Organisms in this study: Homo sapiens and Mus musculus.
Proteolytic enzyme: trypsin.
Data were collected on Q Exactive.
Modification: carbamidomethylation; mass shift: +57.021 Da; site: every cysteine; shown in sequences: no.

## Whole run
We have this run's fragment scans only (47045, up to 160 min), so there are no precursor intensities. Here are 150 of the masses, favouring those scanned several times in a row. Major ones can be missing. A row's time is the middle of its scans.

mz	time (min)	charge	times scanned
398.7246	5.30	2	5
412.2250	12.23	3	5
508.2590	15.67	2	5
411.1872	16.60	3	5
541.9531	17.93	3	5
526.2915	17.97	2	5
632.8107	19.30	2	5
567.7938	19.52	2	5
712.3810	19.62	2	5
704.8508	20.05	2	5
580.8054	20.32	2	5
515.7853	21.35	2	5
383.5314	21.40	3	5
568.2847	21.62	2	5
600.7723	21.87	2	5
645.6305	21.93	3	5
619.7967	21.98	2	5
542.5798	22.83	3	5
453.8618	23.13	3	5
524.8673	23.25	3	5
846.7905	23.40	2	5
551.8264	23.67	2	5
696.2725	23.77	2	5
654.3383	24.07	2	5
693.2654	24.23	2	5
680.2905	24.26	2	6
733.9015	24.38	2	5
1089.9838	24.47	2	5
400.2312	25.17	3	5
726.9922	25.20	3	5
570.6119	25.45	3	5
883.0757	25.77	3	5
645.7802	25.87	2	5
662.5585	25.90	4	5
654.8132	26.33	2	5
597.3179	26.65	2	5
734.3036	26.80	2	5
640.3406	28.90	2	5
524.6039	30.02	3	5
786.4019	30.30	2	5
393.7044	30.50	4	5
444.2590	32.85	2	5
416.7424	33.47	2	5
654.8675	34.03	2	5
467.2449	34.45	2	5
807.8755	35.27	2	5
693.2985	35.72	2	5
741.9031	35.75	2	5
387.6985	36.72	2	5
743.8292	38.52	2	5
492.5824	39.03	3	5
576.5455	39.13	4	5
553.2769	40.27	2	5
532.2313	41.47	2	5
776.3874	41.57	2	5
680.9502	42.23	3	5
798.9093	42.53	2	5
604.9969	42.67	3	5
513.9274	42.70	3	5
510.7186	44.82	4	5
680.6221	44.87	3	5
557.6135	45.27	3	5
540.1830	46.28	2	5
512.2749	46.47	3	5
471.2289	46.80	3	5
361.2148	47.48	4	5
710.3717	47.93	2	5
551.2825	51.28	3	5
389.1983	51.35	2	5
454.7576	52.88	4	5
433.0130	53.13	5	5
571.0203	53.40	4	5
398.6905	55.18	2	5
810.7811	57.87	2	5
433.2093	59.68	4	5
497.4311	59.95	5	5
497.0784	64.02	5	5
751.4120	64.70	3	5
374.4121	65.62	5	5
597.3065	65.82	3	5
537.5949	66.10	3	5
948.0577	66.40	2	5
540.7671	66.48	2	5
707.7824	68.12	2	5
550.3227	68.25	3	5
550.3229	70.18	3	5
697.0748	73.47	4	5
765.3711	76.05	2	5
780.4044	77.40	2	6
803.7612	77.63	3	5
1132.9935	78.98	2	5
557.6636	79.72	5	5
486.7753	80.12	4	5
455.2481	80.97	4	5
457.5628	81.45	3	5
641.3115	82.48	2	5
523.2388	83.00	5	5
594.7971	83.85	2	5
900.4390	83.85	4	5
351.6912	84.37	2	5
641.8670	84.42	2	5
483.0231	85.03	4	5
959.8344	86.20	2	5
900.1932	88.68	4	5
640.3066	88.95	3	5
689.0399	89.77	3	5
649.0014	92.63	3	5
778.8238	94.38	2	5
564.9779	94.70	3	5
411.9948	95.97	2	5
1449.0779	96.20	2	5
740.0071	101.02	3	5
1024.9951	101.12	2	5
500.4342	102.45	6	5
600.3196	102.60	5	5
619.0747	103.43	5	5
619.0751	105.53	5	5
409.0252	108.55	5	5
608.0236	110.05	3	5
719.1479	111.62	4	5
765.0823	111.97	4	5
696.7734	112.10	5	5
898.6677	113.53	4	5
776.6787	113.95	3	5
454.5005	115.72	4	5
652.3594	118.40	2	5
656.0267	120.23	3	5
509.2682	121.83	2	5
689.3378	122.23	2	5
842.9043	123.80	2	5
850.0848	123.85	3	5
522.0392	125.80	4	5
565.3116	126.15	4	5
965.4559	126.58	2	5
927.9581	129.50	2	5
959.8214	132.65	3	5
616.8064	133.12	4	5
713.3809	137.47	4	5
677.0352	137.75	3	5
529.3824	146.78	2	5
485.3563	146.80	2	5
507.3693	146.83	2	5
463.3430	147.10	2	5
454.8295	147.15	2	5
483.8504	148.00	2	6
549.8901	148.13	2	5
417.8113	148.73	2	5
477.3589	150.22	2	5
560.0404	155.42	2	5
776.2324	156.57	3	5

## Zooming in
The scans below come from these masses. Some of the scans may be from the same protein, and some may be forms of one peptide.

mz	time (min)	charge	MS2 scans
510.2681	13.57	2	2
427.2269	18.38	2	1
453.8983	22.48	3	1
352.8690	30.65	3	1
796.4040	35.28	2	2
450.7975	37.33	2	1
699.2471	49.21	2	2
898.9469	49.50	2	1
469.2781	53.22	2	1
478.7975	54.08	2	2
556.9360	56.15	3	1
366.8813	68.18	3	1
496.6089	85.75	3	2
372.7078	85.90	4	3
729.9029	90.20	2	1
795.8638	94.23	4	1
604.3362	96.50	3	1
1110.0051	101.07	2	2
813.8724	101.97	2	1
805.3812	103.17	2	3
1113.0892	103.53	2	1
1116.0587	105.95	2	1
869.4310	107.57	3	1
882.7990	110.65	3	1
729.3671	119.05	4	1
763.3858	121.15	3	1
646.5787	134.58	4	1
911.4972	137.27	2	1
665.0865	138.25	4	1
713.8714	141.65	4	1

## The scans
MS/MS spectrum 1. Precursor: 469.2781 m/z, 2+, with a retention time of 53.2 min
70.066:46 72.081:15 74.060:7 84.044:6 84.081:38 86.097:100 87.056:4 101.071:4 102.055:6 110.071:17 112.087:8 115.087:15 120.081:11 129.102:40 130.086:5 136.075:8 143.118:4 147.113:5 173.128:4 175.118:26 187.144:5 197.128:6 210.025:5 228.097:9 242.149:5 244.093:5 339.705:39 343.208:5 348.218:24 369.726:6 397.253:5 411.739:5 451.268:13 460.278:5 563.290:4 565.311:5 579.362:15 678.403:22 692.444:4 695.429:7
Candidate: GSTIKYLR
P(correct): 99%
Lower-ranked matches: none
Protein: U6 snRNA-associated Sm-like protein LSm4 (LSM4, Q9Y4Z0)
Peak annotations: 175.118 is y1, 451.268 is y3, 579.362 is y4, 692.444 is y5, 397.253 is y6^2+, 228.097 is b3-18, 460.278 is prec-18^2+, 74.060 is imm T, 84.081 is imm K-17, 86.097 is imm L/I, 112.087 is imm R-17, 136.075 is imm Y

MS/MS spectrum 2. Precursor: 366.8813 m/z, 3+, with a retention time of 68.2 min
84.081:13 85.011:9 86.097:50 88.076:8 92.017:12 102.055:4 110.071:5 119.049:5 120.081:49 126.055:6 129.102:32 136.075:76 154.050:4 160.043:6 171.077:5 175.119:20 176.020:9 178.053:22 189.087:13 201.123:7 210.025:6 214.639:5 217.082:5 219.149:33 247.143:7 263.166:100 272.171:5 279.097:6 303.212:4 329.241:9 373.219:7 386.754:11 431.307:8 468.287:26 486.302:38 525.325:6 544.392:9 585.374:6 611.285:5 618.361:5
Candidate: YYDILKKR
P(correct): 99%
Lower-ranked matches: none
Protein: ATP-dependent RNA helicase DHX15 (DHX15, O43143)
Peak annotations: 175.119 is y1, 303.212 is y2, 431.307 is y3, 544.392 is y4, 329.241 is y5^2+, 386.754 is y6^2+, 468.287 is y7^2+, 84.081 is imm K-17, 86.097 is imm L/I, 136.075 is imm Y

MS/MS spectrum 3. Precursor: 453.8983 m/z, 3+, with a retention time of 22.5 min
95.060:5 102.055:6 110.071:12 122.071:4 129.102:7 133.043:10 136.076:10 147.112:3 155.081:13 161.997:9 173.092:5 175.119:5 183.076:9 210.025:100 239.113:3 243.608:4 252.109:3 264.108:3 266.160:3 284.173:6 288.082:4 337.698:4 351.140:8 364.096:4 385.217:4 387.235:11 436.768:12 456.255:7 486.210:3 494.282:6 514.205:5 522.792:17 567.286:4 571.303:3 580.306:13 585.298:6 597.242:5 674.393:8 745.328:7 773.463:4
Candidate: EADGDVVNEKKR
P(correct): 99%
Lower-ranked matches: none
Protein: Arginine/serine-rich protein PNISR (PNISR, Q8TF01)
Peak annotations: 175.119 is y1, 674.393 is y5, 337.698 is y5^2+, 773.463 is y6, 387.235 is y6^2+, 436.768 is y7^2+, 494.282 is y8^2+, 522.792 is y9^2+, 580.306 is y10^2+, 571.303 is y10-18^2+, 183.076 is b2-18, 102.055 is a1, 173.092 is a2, 288.082 is internal DGD

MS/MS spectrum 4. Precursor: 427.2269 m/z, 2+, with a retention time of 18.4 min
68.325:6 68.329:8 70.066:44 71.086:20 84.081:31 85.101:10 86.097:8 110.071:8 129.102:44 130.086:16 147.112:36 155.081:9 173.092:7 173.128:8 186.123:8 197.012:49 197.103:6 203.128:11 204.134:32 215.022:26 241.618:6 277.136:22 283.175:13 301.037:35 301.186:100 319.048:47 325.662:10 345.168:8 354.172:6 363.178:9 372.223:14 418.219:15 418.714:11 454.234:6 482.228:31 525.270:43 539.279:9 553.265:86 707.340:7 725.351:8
Candidate: GRMHAPGK
P(correct): 99%
Lower-ranked matches: none
Protein: Small ribosomal subunit protein uS15 (RPS13, P62277)
Peak annotations: 147.112 is y1, 204.134 is y2, 301.186 is y3, 372.223 is y4, 345.168 is b3, 482.228 is b4, 241.618 is b4^2+, 553.265 is b5, 277.136 is b5^2+, 325.662 is b6^2+, 707.340 is b7, 354.172 is b7^2+, 129.102 is y1-18, 130.086 is y1-17, 186.123 is y2-18, 283.175 is y3-18, 197.103 is b2-17, 454.234 is a4, 525.270 is a5, 418.219 is prec-18^2+, 418.714 is prec-17^2+, 155.081 is internal PG, 363.178 is internal HAPG, 70.066 is imm P, 84.081 is imm K-17, 110.071 is imm H

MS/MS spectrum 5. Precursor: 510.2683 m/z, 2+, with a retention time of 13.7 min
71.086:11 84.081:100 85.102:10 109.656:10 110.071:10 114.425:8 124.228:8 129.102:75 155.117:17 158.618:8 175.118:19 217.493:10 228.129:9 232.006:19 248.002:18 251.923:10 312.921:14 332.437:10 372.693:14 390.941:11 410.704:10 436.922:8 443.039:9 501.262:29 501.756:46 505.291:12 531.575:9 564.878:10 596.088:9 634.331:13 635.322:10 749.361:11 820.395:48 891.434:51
Candidate: KAADEAKMR
P(correct): 99%
Lower-ranked matches: none
Protein: ATP-dependent RNA helicase DHX15 (DHX15, O43143)
Peak annotations: 175.118 is y1, 505.291 is y4, 634.331 is y5, 749.361 is y6, 820.395 is y7, 410.704 is y7^2+, 891.434 is y8, 501.262 is prec-18^2+, 501.756 is prec-17^2+, 84.081 is imm K-17

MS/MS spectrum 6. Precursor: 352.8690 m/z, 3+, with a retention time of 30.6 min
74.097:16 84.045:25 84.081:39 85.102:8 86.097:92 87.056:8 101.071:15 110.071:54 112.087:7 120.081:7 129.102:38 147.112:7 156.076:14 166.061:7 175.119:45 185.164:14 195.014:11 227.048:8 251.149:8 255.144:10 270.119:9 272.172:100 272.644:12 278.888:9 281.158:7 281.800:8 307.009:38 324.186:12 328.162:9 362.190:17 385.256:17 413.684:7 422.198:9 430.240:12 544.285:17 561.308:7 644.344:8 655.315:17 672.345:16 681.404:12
Candidate: VRSSNQLPR
P(correct): 99%
Lower-ranked matches: none
Protein: Poly(A) RNA polymerase, mitochondrial (MTPAP, Q9NVV4)
Peak annotations: 175.119 is y1, 272.172 is y2, 385.256 is y3, 430.240 is b4, 544.285 is b5, 272.644 is b5^2+, 672.345 is b6, 255.144 is y2-17, 120.081 is b2-17^2+, 655.315 is b6-17, 328.162 is b6-17^2+, 644.344 is a6, 84.045 is imm Q-17, 86.097 is imm L/I, 87.056 is imm N, 101.071 is imm Q, 112.087 is imm R-17

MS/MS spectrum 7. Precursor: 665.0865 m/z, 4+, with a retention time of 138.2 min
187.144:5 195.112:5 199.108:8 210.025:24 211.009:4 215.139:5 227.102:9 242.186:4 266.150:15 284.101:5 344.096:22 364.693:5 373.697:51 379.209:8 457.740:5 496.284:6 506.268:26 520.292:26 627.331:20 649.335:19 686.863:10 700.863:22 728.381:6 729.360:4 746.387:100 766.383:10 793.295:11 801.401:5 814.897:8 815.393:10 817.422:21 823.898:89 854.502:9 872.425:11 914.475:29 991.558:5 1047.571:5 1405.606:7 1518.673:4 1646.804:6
Candidate: KLGIDDLVHFDFMDPPAPETLMR
P(correct): 99%
Lower-ranked matches: none
Protein: ATP-dependent RNA helicase DHX15 (DHX15, O43143)
Peak annotations: 520.292 is y4, 649.335 is y5, 746.387 is y6, 373.697 is y6^2+, 817.422 is y7, 914.475 is y8, 457.740 is y8^2+, 506.268 is y9^2+, 242.186 is b2, 854.502 is b8, 991.558 is b9, 496.284 is b9^2+, 627.331 is b11^2+, 700.863 is b12^2+, 766.383 is b13^2+, 823.898 is b14^2+, 872.425 is b15^2+, 728.381 is y6-18, 729.360 is y6-17, 364.693 is y6-18^2+, 814.897 is b14-18^2+, 815.393 is b14-17^2+, 187.144 is internal TL-28, 195.112 is internal PP, 199.108 is internal PE-28, 215.139 is internal TL, 227.102 is internal PE, 266.150 is internal PPA

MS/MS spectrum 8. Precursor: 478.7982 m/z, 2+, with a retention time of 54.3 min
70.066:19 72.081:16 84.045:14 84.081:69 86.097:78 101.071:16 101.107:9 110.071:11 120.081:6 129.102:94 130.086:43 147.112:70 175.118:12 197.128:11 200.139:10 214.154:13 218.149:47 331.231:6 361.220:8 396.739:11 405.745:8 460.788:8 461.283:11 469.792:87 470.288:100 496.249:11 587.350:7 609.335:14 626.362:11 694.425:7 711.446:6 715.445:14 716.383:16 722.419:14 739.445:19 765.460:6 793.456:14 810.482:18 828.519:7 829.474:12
Candidate: QLDRIIAK
P(correct): 99%
Lower-ranked matches: none
Protein: ATP-dependent RNA helicase DHX15 (DHX15, O43143)
Peak annotations: 147.112 is y1, 218.149 is y2, 331.231 is y3, 715.445 is y6, 626.362 is b5, 739.445 is b6, 810.482 is b7, 405.745 is b7^2+, 129.102 is y1-18, 130.086 is y1-17, 200.139 is y2-18, 496.249 is b4-17, 609.335 is b5-17, 722.419 is b6-17, 361.220 is b6-18^2+, 793.456 is b7-17, 396.739 is b7-18^2+, 101.071 is a1, 214.154 is a2, 711.446 is a6, 469.792 is prec-18^2+, 470.288 is prec-17^2+, 84.045 is imm Q-17, 84.081 is imm K-17, 86.097 is imm L/I, 101.107 is imm K

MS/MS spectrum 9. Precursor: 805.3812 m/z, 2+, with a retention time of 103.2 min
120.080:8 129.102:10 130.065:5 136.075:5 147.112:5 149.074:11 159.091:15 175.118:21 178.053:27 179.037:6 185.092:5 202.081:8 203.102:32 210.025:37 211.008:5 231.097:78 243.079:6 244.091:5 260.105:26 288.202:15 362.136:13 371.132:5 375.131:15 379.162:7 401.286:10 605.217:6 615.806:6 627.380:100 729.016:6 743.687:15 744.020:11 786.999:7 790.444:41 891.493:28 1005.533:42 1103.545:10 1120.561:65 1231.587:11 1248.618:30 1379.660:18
Candidate: TEMQDNTYPEILR
P(correct): 99%
Lower-ranked matches: none
Protein: ATP-dependent RNA helicase DHX15 (DHX15, O43143)
Peak annotations: 175.118 is y1, 288.202 is y2, 401.286 is y3, 627.380 is y5, 790.444 is y6, 891.493 is y7, 1005.533 is y8, 1120.561 is y9, 1248.618 is y10, 1379.660 is y11, 231.097 is b2, 362.136 is b3, 605.217 is b5, 1231.587 is y10-17, 615.806 is y10-18^2+, 203.102 is a2, 244.091 is internal QD, 260.105 is internal MQ, 375.131 is internal MQD, 379.162 is internal NTY, 136.075 is imm Y

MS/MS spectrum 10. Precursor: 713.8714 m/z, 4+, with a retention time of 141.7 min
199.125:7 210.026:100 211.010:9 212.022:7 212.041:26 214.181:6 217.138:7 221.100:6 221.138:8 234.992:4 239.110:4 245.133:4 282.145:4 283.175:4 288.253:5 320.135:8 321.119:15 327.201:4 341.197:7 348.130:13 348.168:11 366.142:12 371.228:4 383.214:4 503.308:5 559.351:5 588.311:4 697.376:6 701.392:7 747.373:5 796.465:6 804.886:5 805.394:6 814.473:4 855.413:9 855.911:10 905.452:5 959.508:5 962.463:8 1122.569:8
Candidate: MLLTEILLDVTDEEIYYVAKDAHR picked at isotope +2
P(correct): 99%
Lower-ranked matches: none
Protein: Arginine/serine-rich protein PNISR (PNISR, Q8TF01)
Peak annotations: 383.214 is y3, 697.376 is y6, 959.508 is y8, 1122.569 is y9, 747.373 is y12^2+, 804.886 is y13^2+, 855.413 is y14^2+, 962.463 is y16^2+, 245.133 is b2, 588.311 is b5, 701.392 is b6, 814.473 is b7, 796.465 is b7-18, 217.138 is a2, 805.394 is y13^2+ 13C, 855.911 is y14^2+ 13C

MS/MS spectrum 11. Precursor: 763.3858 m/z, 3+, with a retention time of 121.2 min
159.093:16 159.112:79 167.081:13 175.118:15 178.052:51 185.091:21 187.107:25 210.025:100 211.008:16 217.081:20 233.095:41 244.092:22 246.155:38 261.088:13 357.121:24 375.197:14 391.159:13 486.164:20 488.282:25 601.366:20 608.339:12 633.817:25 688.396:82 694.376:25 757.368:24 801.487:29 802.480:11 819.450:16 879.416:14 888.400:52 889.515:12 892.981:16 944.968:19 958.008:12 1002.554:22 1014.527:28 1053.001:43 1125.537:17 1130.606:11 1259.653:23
Candidate: EMNEFIHKEQNSLSLLEAR
P(correct): 99%
Lower-ranked matches: none
Protein: Arginine/serine-rich protein PNISR (PNISR, Q8TF01)
Peak annotations: 175.118 is y1, 246.155 is y2, 375.197 is y3, 488.282 is y4, 601.366 is y5, 688.396 is y6, 801.487 is y7, 1002.554 is y9, 1130.606 is y10, 1259.653 is y11, 694.376 is y12^2+, 819.450 is y14^2+, 892.981 is y15^2+, 1014.527 is y17^2+, 261.088 is b2, 357.121 is b3-18, 486.164 is b4-18, 233.095 is a2, 757.368 is prec-18^3+, 244.092 is internal NE, 391.159 is internal NEF

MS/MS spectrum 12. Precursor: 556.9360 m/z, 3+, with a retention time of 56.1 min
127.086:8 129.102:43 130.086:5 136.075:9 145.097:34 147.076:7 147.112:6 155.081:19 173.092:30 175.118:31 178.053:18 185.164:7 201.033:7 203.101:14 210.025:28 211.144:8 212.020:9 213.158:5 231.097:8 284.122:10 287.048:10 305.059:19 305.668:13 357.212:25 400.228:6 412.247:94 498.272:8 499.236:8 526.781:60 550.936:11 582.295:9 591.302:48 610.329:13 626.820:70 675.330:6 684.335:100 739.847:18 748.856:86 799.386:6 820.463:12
Candidate: ATEDAEGGDGPRLPQR
P(correct): 99%
Lower-ranked matches: none
Protein: Arginine/serine-rich protein PNISR (PNISR, Q8TF01)
Peak annotations: 175.118 is y1, 400.228 is y3, 412.247 is y7^2+, 498.272 is y9^2+, 526.781 is y10^2+, 591.302 is y11^2+, 626.820 is y12^2+, 684.335 is y13^2+, 748.856 is y14^2+, 799.386 is y15^2+, 173.092 is b2, 582.295 is y11-18^2+, 675.330 is y13-18^2+, 739.847 is y14-18^2+, 155.081 is b2-18, 284.122 is b3-18, 145.097 is a2, 550.936 is prec-18^3+, 203.101 is internal TE-28, 211.144 is internal LP, 231.097 is internal TE

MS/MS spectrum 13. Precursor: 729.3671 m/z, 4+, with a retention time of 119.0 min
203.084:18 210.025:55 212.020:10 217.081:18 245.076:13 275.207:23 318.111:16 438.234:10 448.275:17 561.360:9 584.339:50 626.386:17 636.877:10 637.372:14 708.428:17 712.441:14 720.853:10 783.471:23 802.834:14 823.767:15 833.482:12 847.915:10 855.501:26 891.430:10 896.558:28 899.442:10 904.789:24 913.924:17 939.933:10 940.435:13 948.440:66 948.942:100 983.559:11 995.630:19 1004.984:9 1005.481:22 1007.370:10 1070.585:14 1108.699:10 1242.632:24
Candidate: AMDEMN[+0.9840]GKEIEGEEIEIVLAKPPDKK
P(correct): 80%
Lower-ranked matches: none
Protein: Heterogeneous nuclear ribonucleoprotein R (HNRNPR, O43390), if the peptide is right
Peak annotations: 275.207 is y2, 584.339 is y5, 712.441 is y6, 783.471 is y7, 896.558 is y8, 995.630 is y9, 1108.699 is y10, 833.482 is y15^2+, 904.789 is y24^3+, 203.084 is b2, 318.111 is b3, 1007.370 is b9, 438.234 is internal KPPD

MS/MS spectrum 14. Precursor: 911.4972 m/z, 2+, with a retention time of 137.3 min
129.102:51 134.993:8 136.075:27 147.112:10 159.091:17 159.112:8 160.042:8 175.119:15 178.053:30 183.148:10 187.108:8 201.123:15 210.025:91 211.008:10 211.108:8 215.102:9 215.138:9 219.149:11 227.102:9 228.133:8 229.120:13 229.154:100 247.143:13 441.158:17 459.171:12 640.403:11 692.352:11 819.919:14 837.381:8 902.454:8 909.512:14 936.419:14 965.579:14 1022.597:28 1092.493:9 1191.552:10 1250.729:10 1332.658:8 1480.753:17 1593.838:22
Candidate: EVDDLGPEVGDIKIIPL
P(correct): 90%
Lower-ranked matches: none
Protein: ATP-dependent RNA helicase DHX15 (DHX15, O43143)
Peak annotations: 229.154 is y2, 1250.729 is y12, 229.120 is b2, 459.171 is b4, 1480.753 is b14, 1593.838 is b15, 211.108 is b2-18, 441.158 is b4-18, 936.419 is b9-18, 201.123 is a2

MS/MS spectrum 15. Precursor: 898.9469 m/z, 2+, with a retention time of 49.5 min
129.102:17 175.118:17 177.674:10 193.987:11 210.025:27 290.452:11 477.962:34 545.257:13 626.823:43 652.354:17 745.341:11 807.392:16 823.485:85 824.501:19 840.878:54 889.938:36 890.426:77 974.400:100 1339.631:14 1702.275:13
Candidate: KATEDAEGGDGPRLPQR
P(correct): 90%
Lower-ranked matches: none
Protein: Arginine/serine-rich protein PNISR (PNISR, Q8TF01)
Peak annotations: 175.118 is y1, 823.485 is y7, 626.823 is y12^2+, 545.257 is b5, 745.341 is b7, 974.400 is b10, 889.938 is prec-18^2+, 890.426 is prec-17^2+

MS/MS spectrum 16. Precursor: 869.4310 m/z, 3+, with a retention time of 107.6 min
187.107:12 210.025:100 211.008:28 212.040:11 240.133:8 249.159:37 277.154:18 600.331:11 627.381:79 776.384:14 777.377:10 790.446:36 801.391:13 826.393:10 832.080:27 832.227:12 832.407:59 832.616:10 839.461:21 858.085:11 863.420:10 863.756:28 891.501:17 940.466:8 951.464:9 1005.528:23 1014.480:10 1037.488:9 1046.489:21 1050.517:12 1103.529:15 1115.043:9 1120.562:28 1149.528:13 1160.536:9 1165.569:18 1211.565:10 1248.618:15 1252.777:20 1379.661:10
Relative to scan 9, the neutral mass is about 996.52 Da heavier. The peaks in common include that scan's y5, y6, y8, y9, y10 and y11.
Candidate: LYTEKAYKTEMQDNTYPEILR
P(correct): 99%
Lower-ranked matches: none
Protein: ATP-dependent RNA helicase DHX15 (DHX15, O43143)
Peak annotations: 627.381 is y5, 790.446 is y6, 1005.528 is y8, 1120.562 is y9, 1248.618 is y10, 1379.661 is y11, 1050.517 is y17^2+, 1115.043 is y18^2+, 1165.569 is y19^2+, 777.377 is y19^3+, 277.154 is b2, 1103.529 is y9-17, 249.159 is a2, 863.420 is prec-18^3+, 863.756 is prec-17^3+

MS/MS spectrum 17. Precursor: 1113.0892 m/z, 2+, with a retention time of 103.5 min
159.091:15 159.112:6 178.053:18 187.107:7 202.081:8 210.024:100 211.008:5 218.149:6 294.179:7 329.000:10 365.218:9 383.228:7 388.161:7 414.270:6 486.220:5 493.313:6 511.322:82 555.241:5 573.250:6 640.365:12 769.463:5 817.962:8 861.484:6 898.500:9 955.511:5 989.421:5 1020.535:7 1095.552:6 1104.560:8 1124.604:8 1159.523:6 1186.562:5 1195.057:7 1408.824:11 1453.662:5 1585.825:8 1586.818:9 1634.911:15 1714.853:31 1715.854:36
Candidate: SVESTSPEPSKIMLVEPPVAK
P(correct): 90%
Lower-ranked matches: none
Protein: Protein SON (SON, P18583)
Peak annotations: 218.149 is y2, 414.270 is y4, 511.322 is y5, 640.365 is y6, 1408.824 is y13, 1634.911 is y15, 817.962 is y15^2+, 861.484 is y16^2+, 955.511 is y18^2+, 187.107 is b2, 1585.825 is b15, 1714.853 is b16, 486.220 is b5-18, 573.250 is b6-18, 159.112 is a2, 1104.560 is prec-17^2+, 294.179 is internal PPV, 365.218 is internal PPVA, 1586.818 is b15 13C, 1715.854 is b16 13C

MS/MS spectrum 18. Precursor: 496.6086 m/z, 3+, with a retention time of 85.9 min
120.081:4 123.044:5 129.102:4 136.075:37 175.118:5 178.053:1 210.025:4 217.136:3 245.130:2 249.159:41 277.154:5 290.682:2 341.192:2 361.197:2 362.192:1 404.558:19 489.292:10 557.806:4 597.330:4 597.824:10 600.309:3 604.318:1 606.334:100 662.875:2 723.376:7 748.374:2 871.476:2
Candidate: YIPSRGPLDKWR
P(correct): 99%
Lower-ranked matches: none
Protein: Large ribosomal subunit protein uL16 (RPL10, P27635)
Peak annotations: 175.118 is y1, 361.197 is y2, 489.292 is y3, 604.318 is y4, 871.476 is y7, 557.806 is y9^2+, 606.334 is y10^2+, 404.558 is y10^3+, 662.875 is y11^2+, 277.154 is b2, 597.330 is y10-18^2+, 597.824 is y10-17^2+, 600.309 is b5-17, 249.159 is a2, 341.192 is internal PSR, 136.075 is imm Y

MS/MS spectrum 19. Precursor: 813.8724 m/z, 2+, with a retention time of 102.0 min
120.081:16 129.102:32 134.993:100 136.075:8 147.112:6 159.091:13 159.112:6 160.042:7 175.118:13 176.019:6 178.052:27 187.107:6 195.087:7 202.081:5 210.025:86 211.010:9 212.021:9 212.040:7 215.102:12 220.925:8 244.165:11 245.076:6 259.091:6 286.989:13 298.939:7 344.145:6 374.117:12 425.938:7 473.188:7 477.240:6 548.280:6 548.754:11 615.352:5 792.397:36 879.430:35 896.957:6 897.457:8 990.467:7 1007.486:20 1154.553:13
Candidate: VDEEFQSPFASQSR
P(correct): 99%
Lower-ranked matches: none
Protein: Neuromedin-U (NMU, P48645)
Peak annotations: 175.118 is y1, 477.240 is y4, 548.280 is y5, 792.397 is y7, 879.430 is y8, 1007.486 is y9, 1154.553 is y10, 215.102 is b2, 344.145 is b3, 473.188 is b4, 990.467 is y9-17, 187.107 is a2, 374.117 is internal DEE, 120.081 is imm F

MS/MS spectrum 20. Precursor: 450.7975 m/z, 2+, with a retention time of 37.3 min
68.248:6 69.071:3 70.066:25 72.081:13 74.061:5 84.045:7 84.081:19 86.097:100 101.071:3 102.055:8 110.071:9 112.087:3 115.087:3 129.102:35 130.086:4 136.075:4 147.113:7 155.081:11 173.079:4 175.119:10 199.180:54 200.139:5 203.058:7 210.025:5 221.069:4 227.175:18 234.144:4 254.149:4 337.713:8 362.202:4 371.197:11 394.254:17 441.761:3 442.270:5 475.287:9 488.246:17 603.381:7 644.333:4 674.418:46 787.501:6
Candidate: IIAKLQSK
P(correct): 99%
Lower-ranked matches: none
Protein: ATP-dependent RNA helicase DHX15 (DHX15, O43143)
Peak annotations: 147.113 is y1, 234.144 is y2, 362.202 is y3, 475.287 is y4, 603.381 is y5, 674.418 is y6, 337.713 is y6^2+, 787.501 is y7, 394.254 is y7^2+, 227.175 is b2, 129.102 is y1-18, 130.086 is y1-17, 199.180 is a2, 200.139 is internal AK, 84.045 is imm Q-17, 84.081 is imm K-17, 86.097 is imm L/I, 101.071 is imm Q

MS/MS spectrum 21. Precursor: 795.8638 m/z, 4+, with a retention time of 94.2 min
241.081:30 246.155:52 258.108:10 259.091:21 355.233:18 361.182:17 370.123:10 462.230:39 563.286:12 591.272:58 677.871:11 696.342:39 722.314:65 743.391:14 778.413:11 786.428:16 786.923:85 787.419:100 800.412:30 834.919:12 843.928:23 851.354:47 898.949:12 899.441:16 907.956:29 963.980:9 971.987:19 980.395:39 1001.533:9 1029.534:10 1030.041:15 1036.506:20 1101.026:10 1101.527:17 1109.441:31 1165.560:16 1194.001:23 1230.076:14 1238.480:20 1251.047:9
Candidate: ILQLKESRQEEMNSQQEEEEMETDAR
P(correct): 99%
Lower-ranked matches: none
Protein: Splicing factor 3B subunit 2 (SF3B2, Q13435)
Peak annotations: 246.155 is y2, 361.182 is y3, 462.230 is y4, 591.272 is y5, 722.314 is y6, 851.354 is y7, 980.395 is y8, 1109.441 is y9, 1238.480 is y10, 355.233 is b3, 677.871 is b11^2+, 743.391 is b12^2+, 800.412 is b13^2+, 843.928 is b14^2+, 907.956 is b15^2+, 971.987 is b16^2+, 1036.506 is b17^2+, 1101.026 is b18^2+, 1165.560 is b19^2+, 1230.076 is b20^2+, 834.919 is b14-18^2+, 898.949 is b15-18^2+, 899.441 is b15-17^2+, 241.081 is internal EE-18, 258.108 is internal QE, 259.091 is internal EE, 1101.527 is b18^2+ 13C

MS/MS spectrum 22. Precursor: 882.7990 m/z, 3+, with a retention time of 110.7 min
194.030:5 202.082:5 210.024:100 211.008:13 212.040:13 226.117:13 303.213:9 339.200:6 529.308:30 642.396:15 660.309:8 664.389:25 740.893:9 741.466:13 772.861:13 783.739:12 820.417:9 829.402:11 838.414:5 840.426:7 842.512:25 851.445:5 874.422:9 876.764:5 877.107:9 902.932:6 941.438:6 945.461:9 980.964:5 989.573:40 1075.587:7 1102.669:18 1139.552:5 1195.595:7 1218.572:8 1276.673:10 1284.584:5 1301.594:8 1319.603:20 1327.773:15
Candidate: KKIEEAMDGSETPQLFTVLPEKR
P(correct): 99%
Lower-ranked matches: none
Protein: Splicing factor 3B subunit 2 (SF3B2, Q13435)
Peak annotations: 303.213 is y2, 529.308 is y4, 642.396 is y5, 741.466 is y6, 842.512 is y7, 989.573 is y8, 1102.669 is y9, 1327.773 is y11, 664.389 is y11^2+, 1195.595 is y21^2+, 945.461 is b8, 1218.572 is b11, 1319.603 is b12, 660.309 is b12^2+, 772.861 is b14^2+, 829.402 is b15^2+, 902.932 is b16^2+, 1301.594 is b12-18, 820.417 is b15-18^2+, 877.107 is prec-17^3+, 226.117 is internal PQ, 339.200 is internal PQL

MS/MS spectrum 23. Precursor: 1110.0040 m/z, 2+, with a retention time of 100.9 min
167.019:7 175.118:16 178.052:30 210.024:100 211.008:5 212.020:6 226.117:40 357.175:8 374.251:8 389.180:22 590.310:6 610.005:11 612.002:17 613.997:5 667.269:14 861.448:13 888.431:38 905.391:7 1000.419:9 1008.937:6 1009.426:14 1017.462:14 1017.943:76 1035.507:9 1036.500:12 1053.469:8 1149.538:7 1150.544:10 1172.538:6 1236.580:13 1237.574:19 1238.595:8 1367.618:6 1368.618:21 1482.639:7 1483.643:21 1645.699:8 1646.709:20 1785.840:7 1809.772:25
Candidate: IAPQYYDMSN[+0.9840]FPQCEAKR
P(correct): 90%
Lower-ranked matches: none
Protein: ATP-dependent RNA helicase DHX15 (DHX15, O43143)
Peak annotations: 175.118 is y1, 374.251 is y3, 888.431 is y7, 1035.507 is y8, 1150.544 is y9, 1237.574 is y10, 1368.618 is y11, 1483.643 is y12, 1646.709 is y13, 1809.772 is y14, 905.391 is y14^2+, 1017.943 is y16^2+, 1053.469 is y17^2+, 1008.937 is y16-18^2+, 1009.426 is y16-17^2+

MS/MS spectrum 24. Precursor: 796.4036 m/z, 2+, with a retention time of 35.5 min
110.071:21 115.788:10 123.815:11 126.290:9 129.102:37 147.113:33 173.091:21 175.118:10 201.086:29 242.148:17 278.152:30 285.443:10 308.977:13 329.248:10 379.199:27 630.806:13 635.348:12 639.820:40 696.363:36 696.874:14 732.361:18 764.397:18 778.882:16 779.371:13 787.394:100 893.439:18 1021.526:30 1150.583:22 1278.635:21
Candidate: EALQEKEEQKTMK
P(correct): 99%
Lower-ranked matches: none
Protein: Splicing factor 3B subunit 2 (SF3B2, Q13435)
Peak annotations: 147.113 is y1, 278.152 is y2, 379.199 is y3, 635.348 is y5, 764.397 is y6, 893.439 is y7, 1021.526 is y8, 1150.583 is y9, 1278.635 is y10, 639.820 is y10^2+, 696.363 is y11^2+, 201.086 is b2, 129.102 is y1-18, 630.806 is y10-18^2+, 173.091 is a2, 787.394 is prec-18^2+, 242.148 is internal LQ

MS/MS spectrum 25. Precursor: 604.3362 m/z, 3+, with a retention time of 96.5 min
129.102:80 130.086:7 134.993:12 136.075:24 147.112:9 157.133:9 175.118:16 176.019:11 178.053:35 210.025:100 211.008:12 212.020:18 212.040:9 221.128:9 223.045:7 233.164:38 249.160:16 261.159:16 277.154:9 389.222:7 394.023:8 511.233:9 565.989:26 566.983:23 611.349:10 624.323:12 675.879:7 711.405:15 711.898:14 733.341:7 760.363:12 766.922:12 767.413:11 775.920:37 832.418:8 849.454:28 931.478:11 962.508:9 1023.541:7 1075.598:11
Candidate: IFEAFKLTDDVKKEK
P(correct): 99%
Lower-ranked matches: none
Protein: Splicing factor 3B subunit 2 (SF3B2, Q13435)
Peak annotations: 147.112 is y1, 962.508 is y8, 1075.598 is y9, 675.879 is y11^2+, 711.405 is y12^2+, 775.920 is y13^2+, 849.454 is y14^2+, 261.159 is b2, 129.102 is y1-18, 130.086 is y1-17, 766.922 is y13-18^2+, 767.413 is y13-17^2+, 233.164 is a2

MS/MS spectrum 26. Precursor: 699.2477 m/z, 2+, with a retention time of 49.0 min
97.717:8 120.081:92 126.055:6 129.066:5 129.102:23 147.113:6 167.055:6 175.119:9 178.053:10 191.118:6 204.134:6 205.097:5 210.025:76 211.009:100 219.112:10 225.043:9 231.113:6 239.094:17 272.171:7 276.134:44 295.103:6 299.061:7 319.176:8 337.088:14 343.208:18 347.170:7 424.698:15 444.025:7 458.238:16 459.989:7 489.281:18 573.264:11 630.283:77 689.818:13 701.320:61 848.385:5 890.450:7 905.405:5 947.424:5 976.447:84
Candidate: no peptide assigned

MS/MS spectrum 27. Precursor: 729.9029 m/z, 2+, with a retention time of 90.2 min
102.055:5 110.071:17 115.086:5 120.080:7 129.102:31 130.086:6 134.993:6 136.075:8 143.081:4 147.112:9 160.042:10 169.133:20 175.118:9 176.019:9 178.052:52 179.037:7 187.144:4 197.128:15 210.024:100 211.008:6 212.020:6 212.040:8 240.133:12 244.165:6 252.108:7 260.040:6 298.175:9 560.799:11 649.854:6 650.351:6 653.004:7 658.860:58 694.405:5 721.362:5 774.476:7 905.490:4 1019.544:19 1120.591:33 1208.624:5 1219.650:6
Candidate: AAPVTGGMGAVLMRK
P(correct): 99%
Lower-ranked matches: none
Protein: Protein SON (SON, P18583)
Peak annotations: 147.112 is y1, 1019.544 is y10, 1120.591 is y11, 560.799 is y11^2+, 1219.650 is y12, 658.860 is y13^2+, 143.081 is b2, 240.133 is b3, 129.102 is y1-18, 130.086 is y1-17, 649.854 is y13-18^2+, 650.351 is y13-17^2+, 115.086 is a2, 298.175 is internal PVT

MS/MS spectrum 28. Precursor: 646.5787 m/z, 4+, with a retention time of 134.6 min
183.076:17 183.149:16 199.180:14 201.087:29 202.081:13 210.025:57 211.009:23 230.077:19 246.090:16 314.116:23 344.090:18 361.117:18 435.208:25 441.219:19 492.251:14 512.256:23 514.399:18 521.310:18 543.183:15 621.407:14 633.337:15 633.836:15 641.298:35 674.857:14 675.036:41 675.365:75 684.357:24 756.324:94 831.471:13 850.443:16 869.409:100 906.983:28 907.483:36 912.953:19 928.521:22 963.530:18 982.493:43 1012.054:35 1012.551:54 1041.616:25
Candidate: EAMNDPLLERYGVIILDEAHER
P(correct): 99%
Lower-ranked matches: none
Protein: ATP-dependent RNA helicase DHX15 (DHX15, O43143)
Peak annotations: 441.219 is y3, 512.256 is y4, 641.298 is y5, 756.324 is y6, 869.409 is y7, 435.208 is y7^2+, 982.493 is y8, 850.443 is y14^2+, 906.983 is y15^2+, 963.530 is y16^2+, 1012.054 is y17^2+, 675.036 is y17^3+, 201.087 is b2, 183.076 is b2-18, 314.116 is b3-18, 543.183 is b5-18, 202.081 is internal ND-28, 230.077 is internal ND, 246.090 is internal MN, 361.117 is internal MND, 675.365 is y17^3+ 13C, 907.483 is y15^2+ 13C, 1012.551 is y17^2+ 13C

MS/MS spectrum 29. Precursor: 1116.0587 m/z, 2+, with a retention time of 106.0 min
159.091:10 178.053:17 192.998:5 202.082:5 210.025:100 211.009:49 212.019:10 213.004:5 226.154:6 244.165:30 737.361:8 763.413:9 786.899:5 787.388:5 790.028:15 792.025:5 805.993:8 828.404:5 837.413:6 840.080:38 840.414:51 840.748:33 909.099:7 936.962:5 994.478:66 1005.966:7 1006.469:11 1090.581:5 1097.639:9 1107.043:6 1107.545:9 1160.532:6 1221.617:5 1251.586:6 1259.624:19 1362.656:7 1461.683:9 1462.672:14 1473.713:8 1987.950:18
Candidate: [-17.0265]-QLVARPDVVEMHDVTAQDPK
P(correct): 90%
Lower-ranked matches: none
Protein: Splicing factor 3B subunit 2 (SF3B2, Q13435)
Peak annotations: 244.165 is y2, 763.413 is b7, 1090.581 is b10, 1221.617 is b11, 1473.713 is b13, 737.361 is b13^2+, 786.899 is b14^2+, 837.413 is b15^2+, 936.962 is b17^2+, 1987.950 is b18, 994.478 is b18^2+, 226.154 is y2-18, 828.404 is b15-18^2+, 1107.043 is prec-18^2+, 1107.545 is prec-17^2+

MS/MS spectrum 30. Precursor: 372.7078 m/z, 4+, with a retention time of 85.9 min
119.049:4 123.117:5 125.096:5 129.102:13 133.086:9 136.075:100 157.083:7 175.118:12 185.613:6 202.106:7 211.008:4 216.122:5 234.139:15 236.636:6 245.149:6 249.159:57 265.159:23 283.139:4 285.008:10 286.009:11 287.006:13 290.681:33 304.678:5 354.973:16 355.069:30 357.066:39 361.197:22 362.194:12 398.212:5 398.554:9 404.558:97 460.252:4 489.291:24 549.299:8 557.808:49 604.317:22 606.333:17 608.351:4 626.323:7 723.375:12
The same neutral mass as scan 18, at another charge and at about the same time. Recurring here: that scan's y1, y2, y3, y4, y9^2+, y10^2+ and y10^3+.
Candidate: YIPSRGPLDKWR
P(correct): 99%
Lower-ranked matches: none
Protein: Large ribosomal subunit protein uL16 (RPL10, P27635)
Peak annotations: 175.118 is y1, 361.197 is y2, 489.291 is y3, 245.149 is y3^2+, 604.317 is y4, 557.808 is y9^2+, 606.333 is y10^2+, 404.558 is y10^3+, 236.636 is y3-17^2+, 549.299 is y9-17^2+, 249.159 is a2, 398.212 is internal PSRG, 608.351 is internal PSRGPL, 136.075 is imm Y

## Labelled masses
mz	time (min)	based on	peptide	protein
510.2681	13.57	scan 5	KAADEAKMR	DHX15
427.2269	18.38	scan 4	GRMHAPGK	RPS13
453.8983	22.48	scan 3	EADGDVVNEKKR	PNISR
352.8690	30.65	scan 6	VRSSNQLPR	MTPAP
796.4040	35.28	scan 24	EALQEKEEQKTMK	SF3B2
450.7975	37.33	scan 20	IIAKLQSK	DHX15
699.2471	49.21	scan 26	unlabelled	-
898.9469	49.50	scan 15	KATEDAEGGDGPRLPQR	PNISR
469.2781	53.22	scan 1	GSTIKYLR	LSM4
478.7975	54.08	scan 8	QLDRIIAK	DHX15
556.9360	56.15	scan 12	ATEDAEGGDGPRLPQR	PNISR
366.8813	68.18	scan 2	YYDILKKR	DHX15
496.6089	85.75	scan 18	YIPSRGPLDKWR	RPL10
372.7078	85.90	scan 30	YIPSRGPLDKWR	RPL10
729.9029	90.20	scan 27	AAPVTGGMGAVLMRK	SON
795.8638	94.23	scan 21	ILQLKESRQEEMNSQQEEEEMETDAR	SF3B2
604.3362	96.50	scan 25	IFEAFKLTDDVKKEK	SF3B2
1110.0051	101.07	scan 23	IAPQYYDMSN[+0.9840]FPQCEAKR	DHX15
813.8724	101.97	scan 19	VDEEFQSPFASQSR	NMU
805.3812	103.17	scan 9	TEMQDNTYPEILR	DHX15
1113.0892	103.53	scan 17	SVESTSPEPSKIMLVEPPVAK	SON
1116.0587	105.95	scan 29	[-17.0265]-QLVARPDVVEMHDVTAQDPK	SF3B2
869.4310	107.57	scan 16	LYTEKAYKTEMQDNTYPEILR	DHX15
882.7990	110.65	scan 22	KKIEEAMDGSETPQLFTVLPEKR	SF3B2
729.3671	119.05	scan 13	AMDEMN[+0.9840]GKEIEGEEIEIVLAKPPDKK (uncertain)	HNRNPR, if the peptide is right
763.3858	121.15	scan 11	EMNEFIHKEQNSLSLLEAR	PNISR
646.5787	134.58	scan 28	EAMNDPLLERYGVIILDEAHER	DHX15
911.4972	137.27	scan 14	EVDDLGPEVGDIKIIPL	DHX15
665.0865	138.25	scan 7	KLGIDDLVHFDFMDPPAPETLMR	DHX15
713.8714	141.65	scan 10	MLLTEILLDVTDEEIYYVAKDAHR picked at isotope +2	PNISR

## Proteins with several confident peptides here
- Scans 2, 5, 7, 8, 9, 14, 16, 20, 23 and 28: 10 peptides of ATP-dependent RNA helicase DHX15 (DHX15, O43143). These scans cover residues 127-134, 244-265, 372-388, 484-504, 516-538, 608-616 and 761-790 of its 795 residues.
- Scans 3, 10, 11, 12 and 15: 5 peptides of Arginine/serine-rich protein PNISR (PNISR, Q8TF01). These scans cover residues 269-285, 340-363 and 454-484 of its 805 residues.
- Scans 17 and 27: 2 peptides of Protein SON (SON, P18583). These scans cover residues 278-298 and 2301-2315 of its 2426 residues.
- Scans 21, 22, 24, 25 and 29: 5 peptides of Splicing factor 3B subunit 2 (SF3B2, Q13435). These scans cover residues 276-301, 389-403, 467-486, 538-550 and 769-791 of its 895 residues.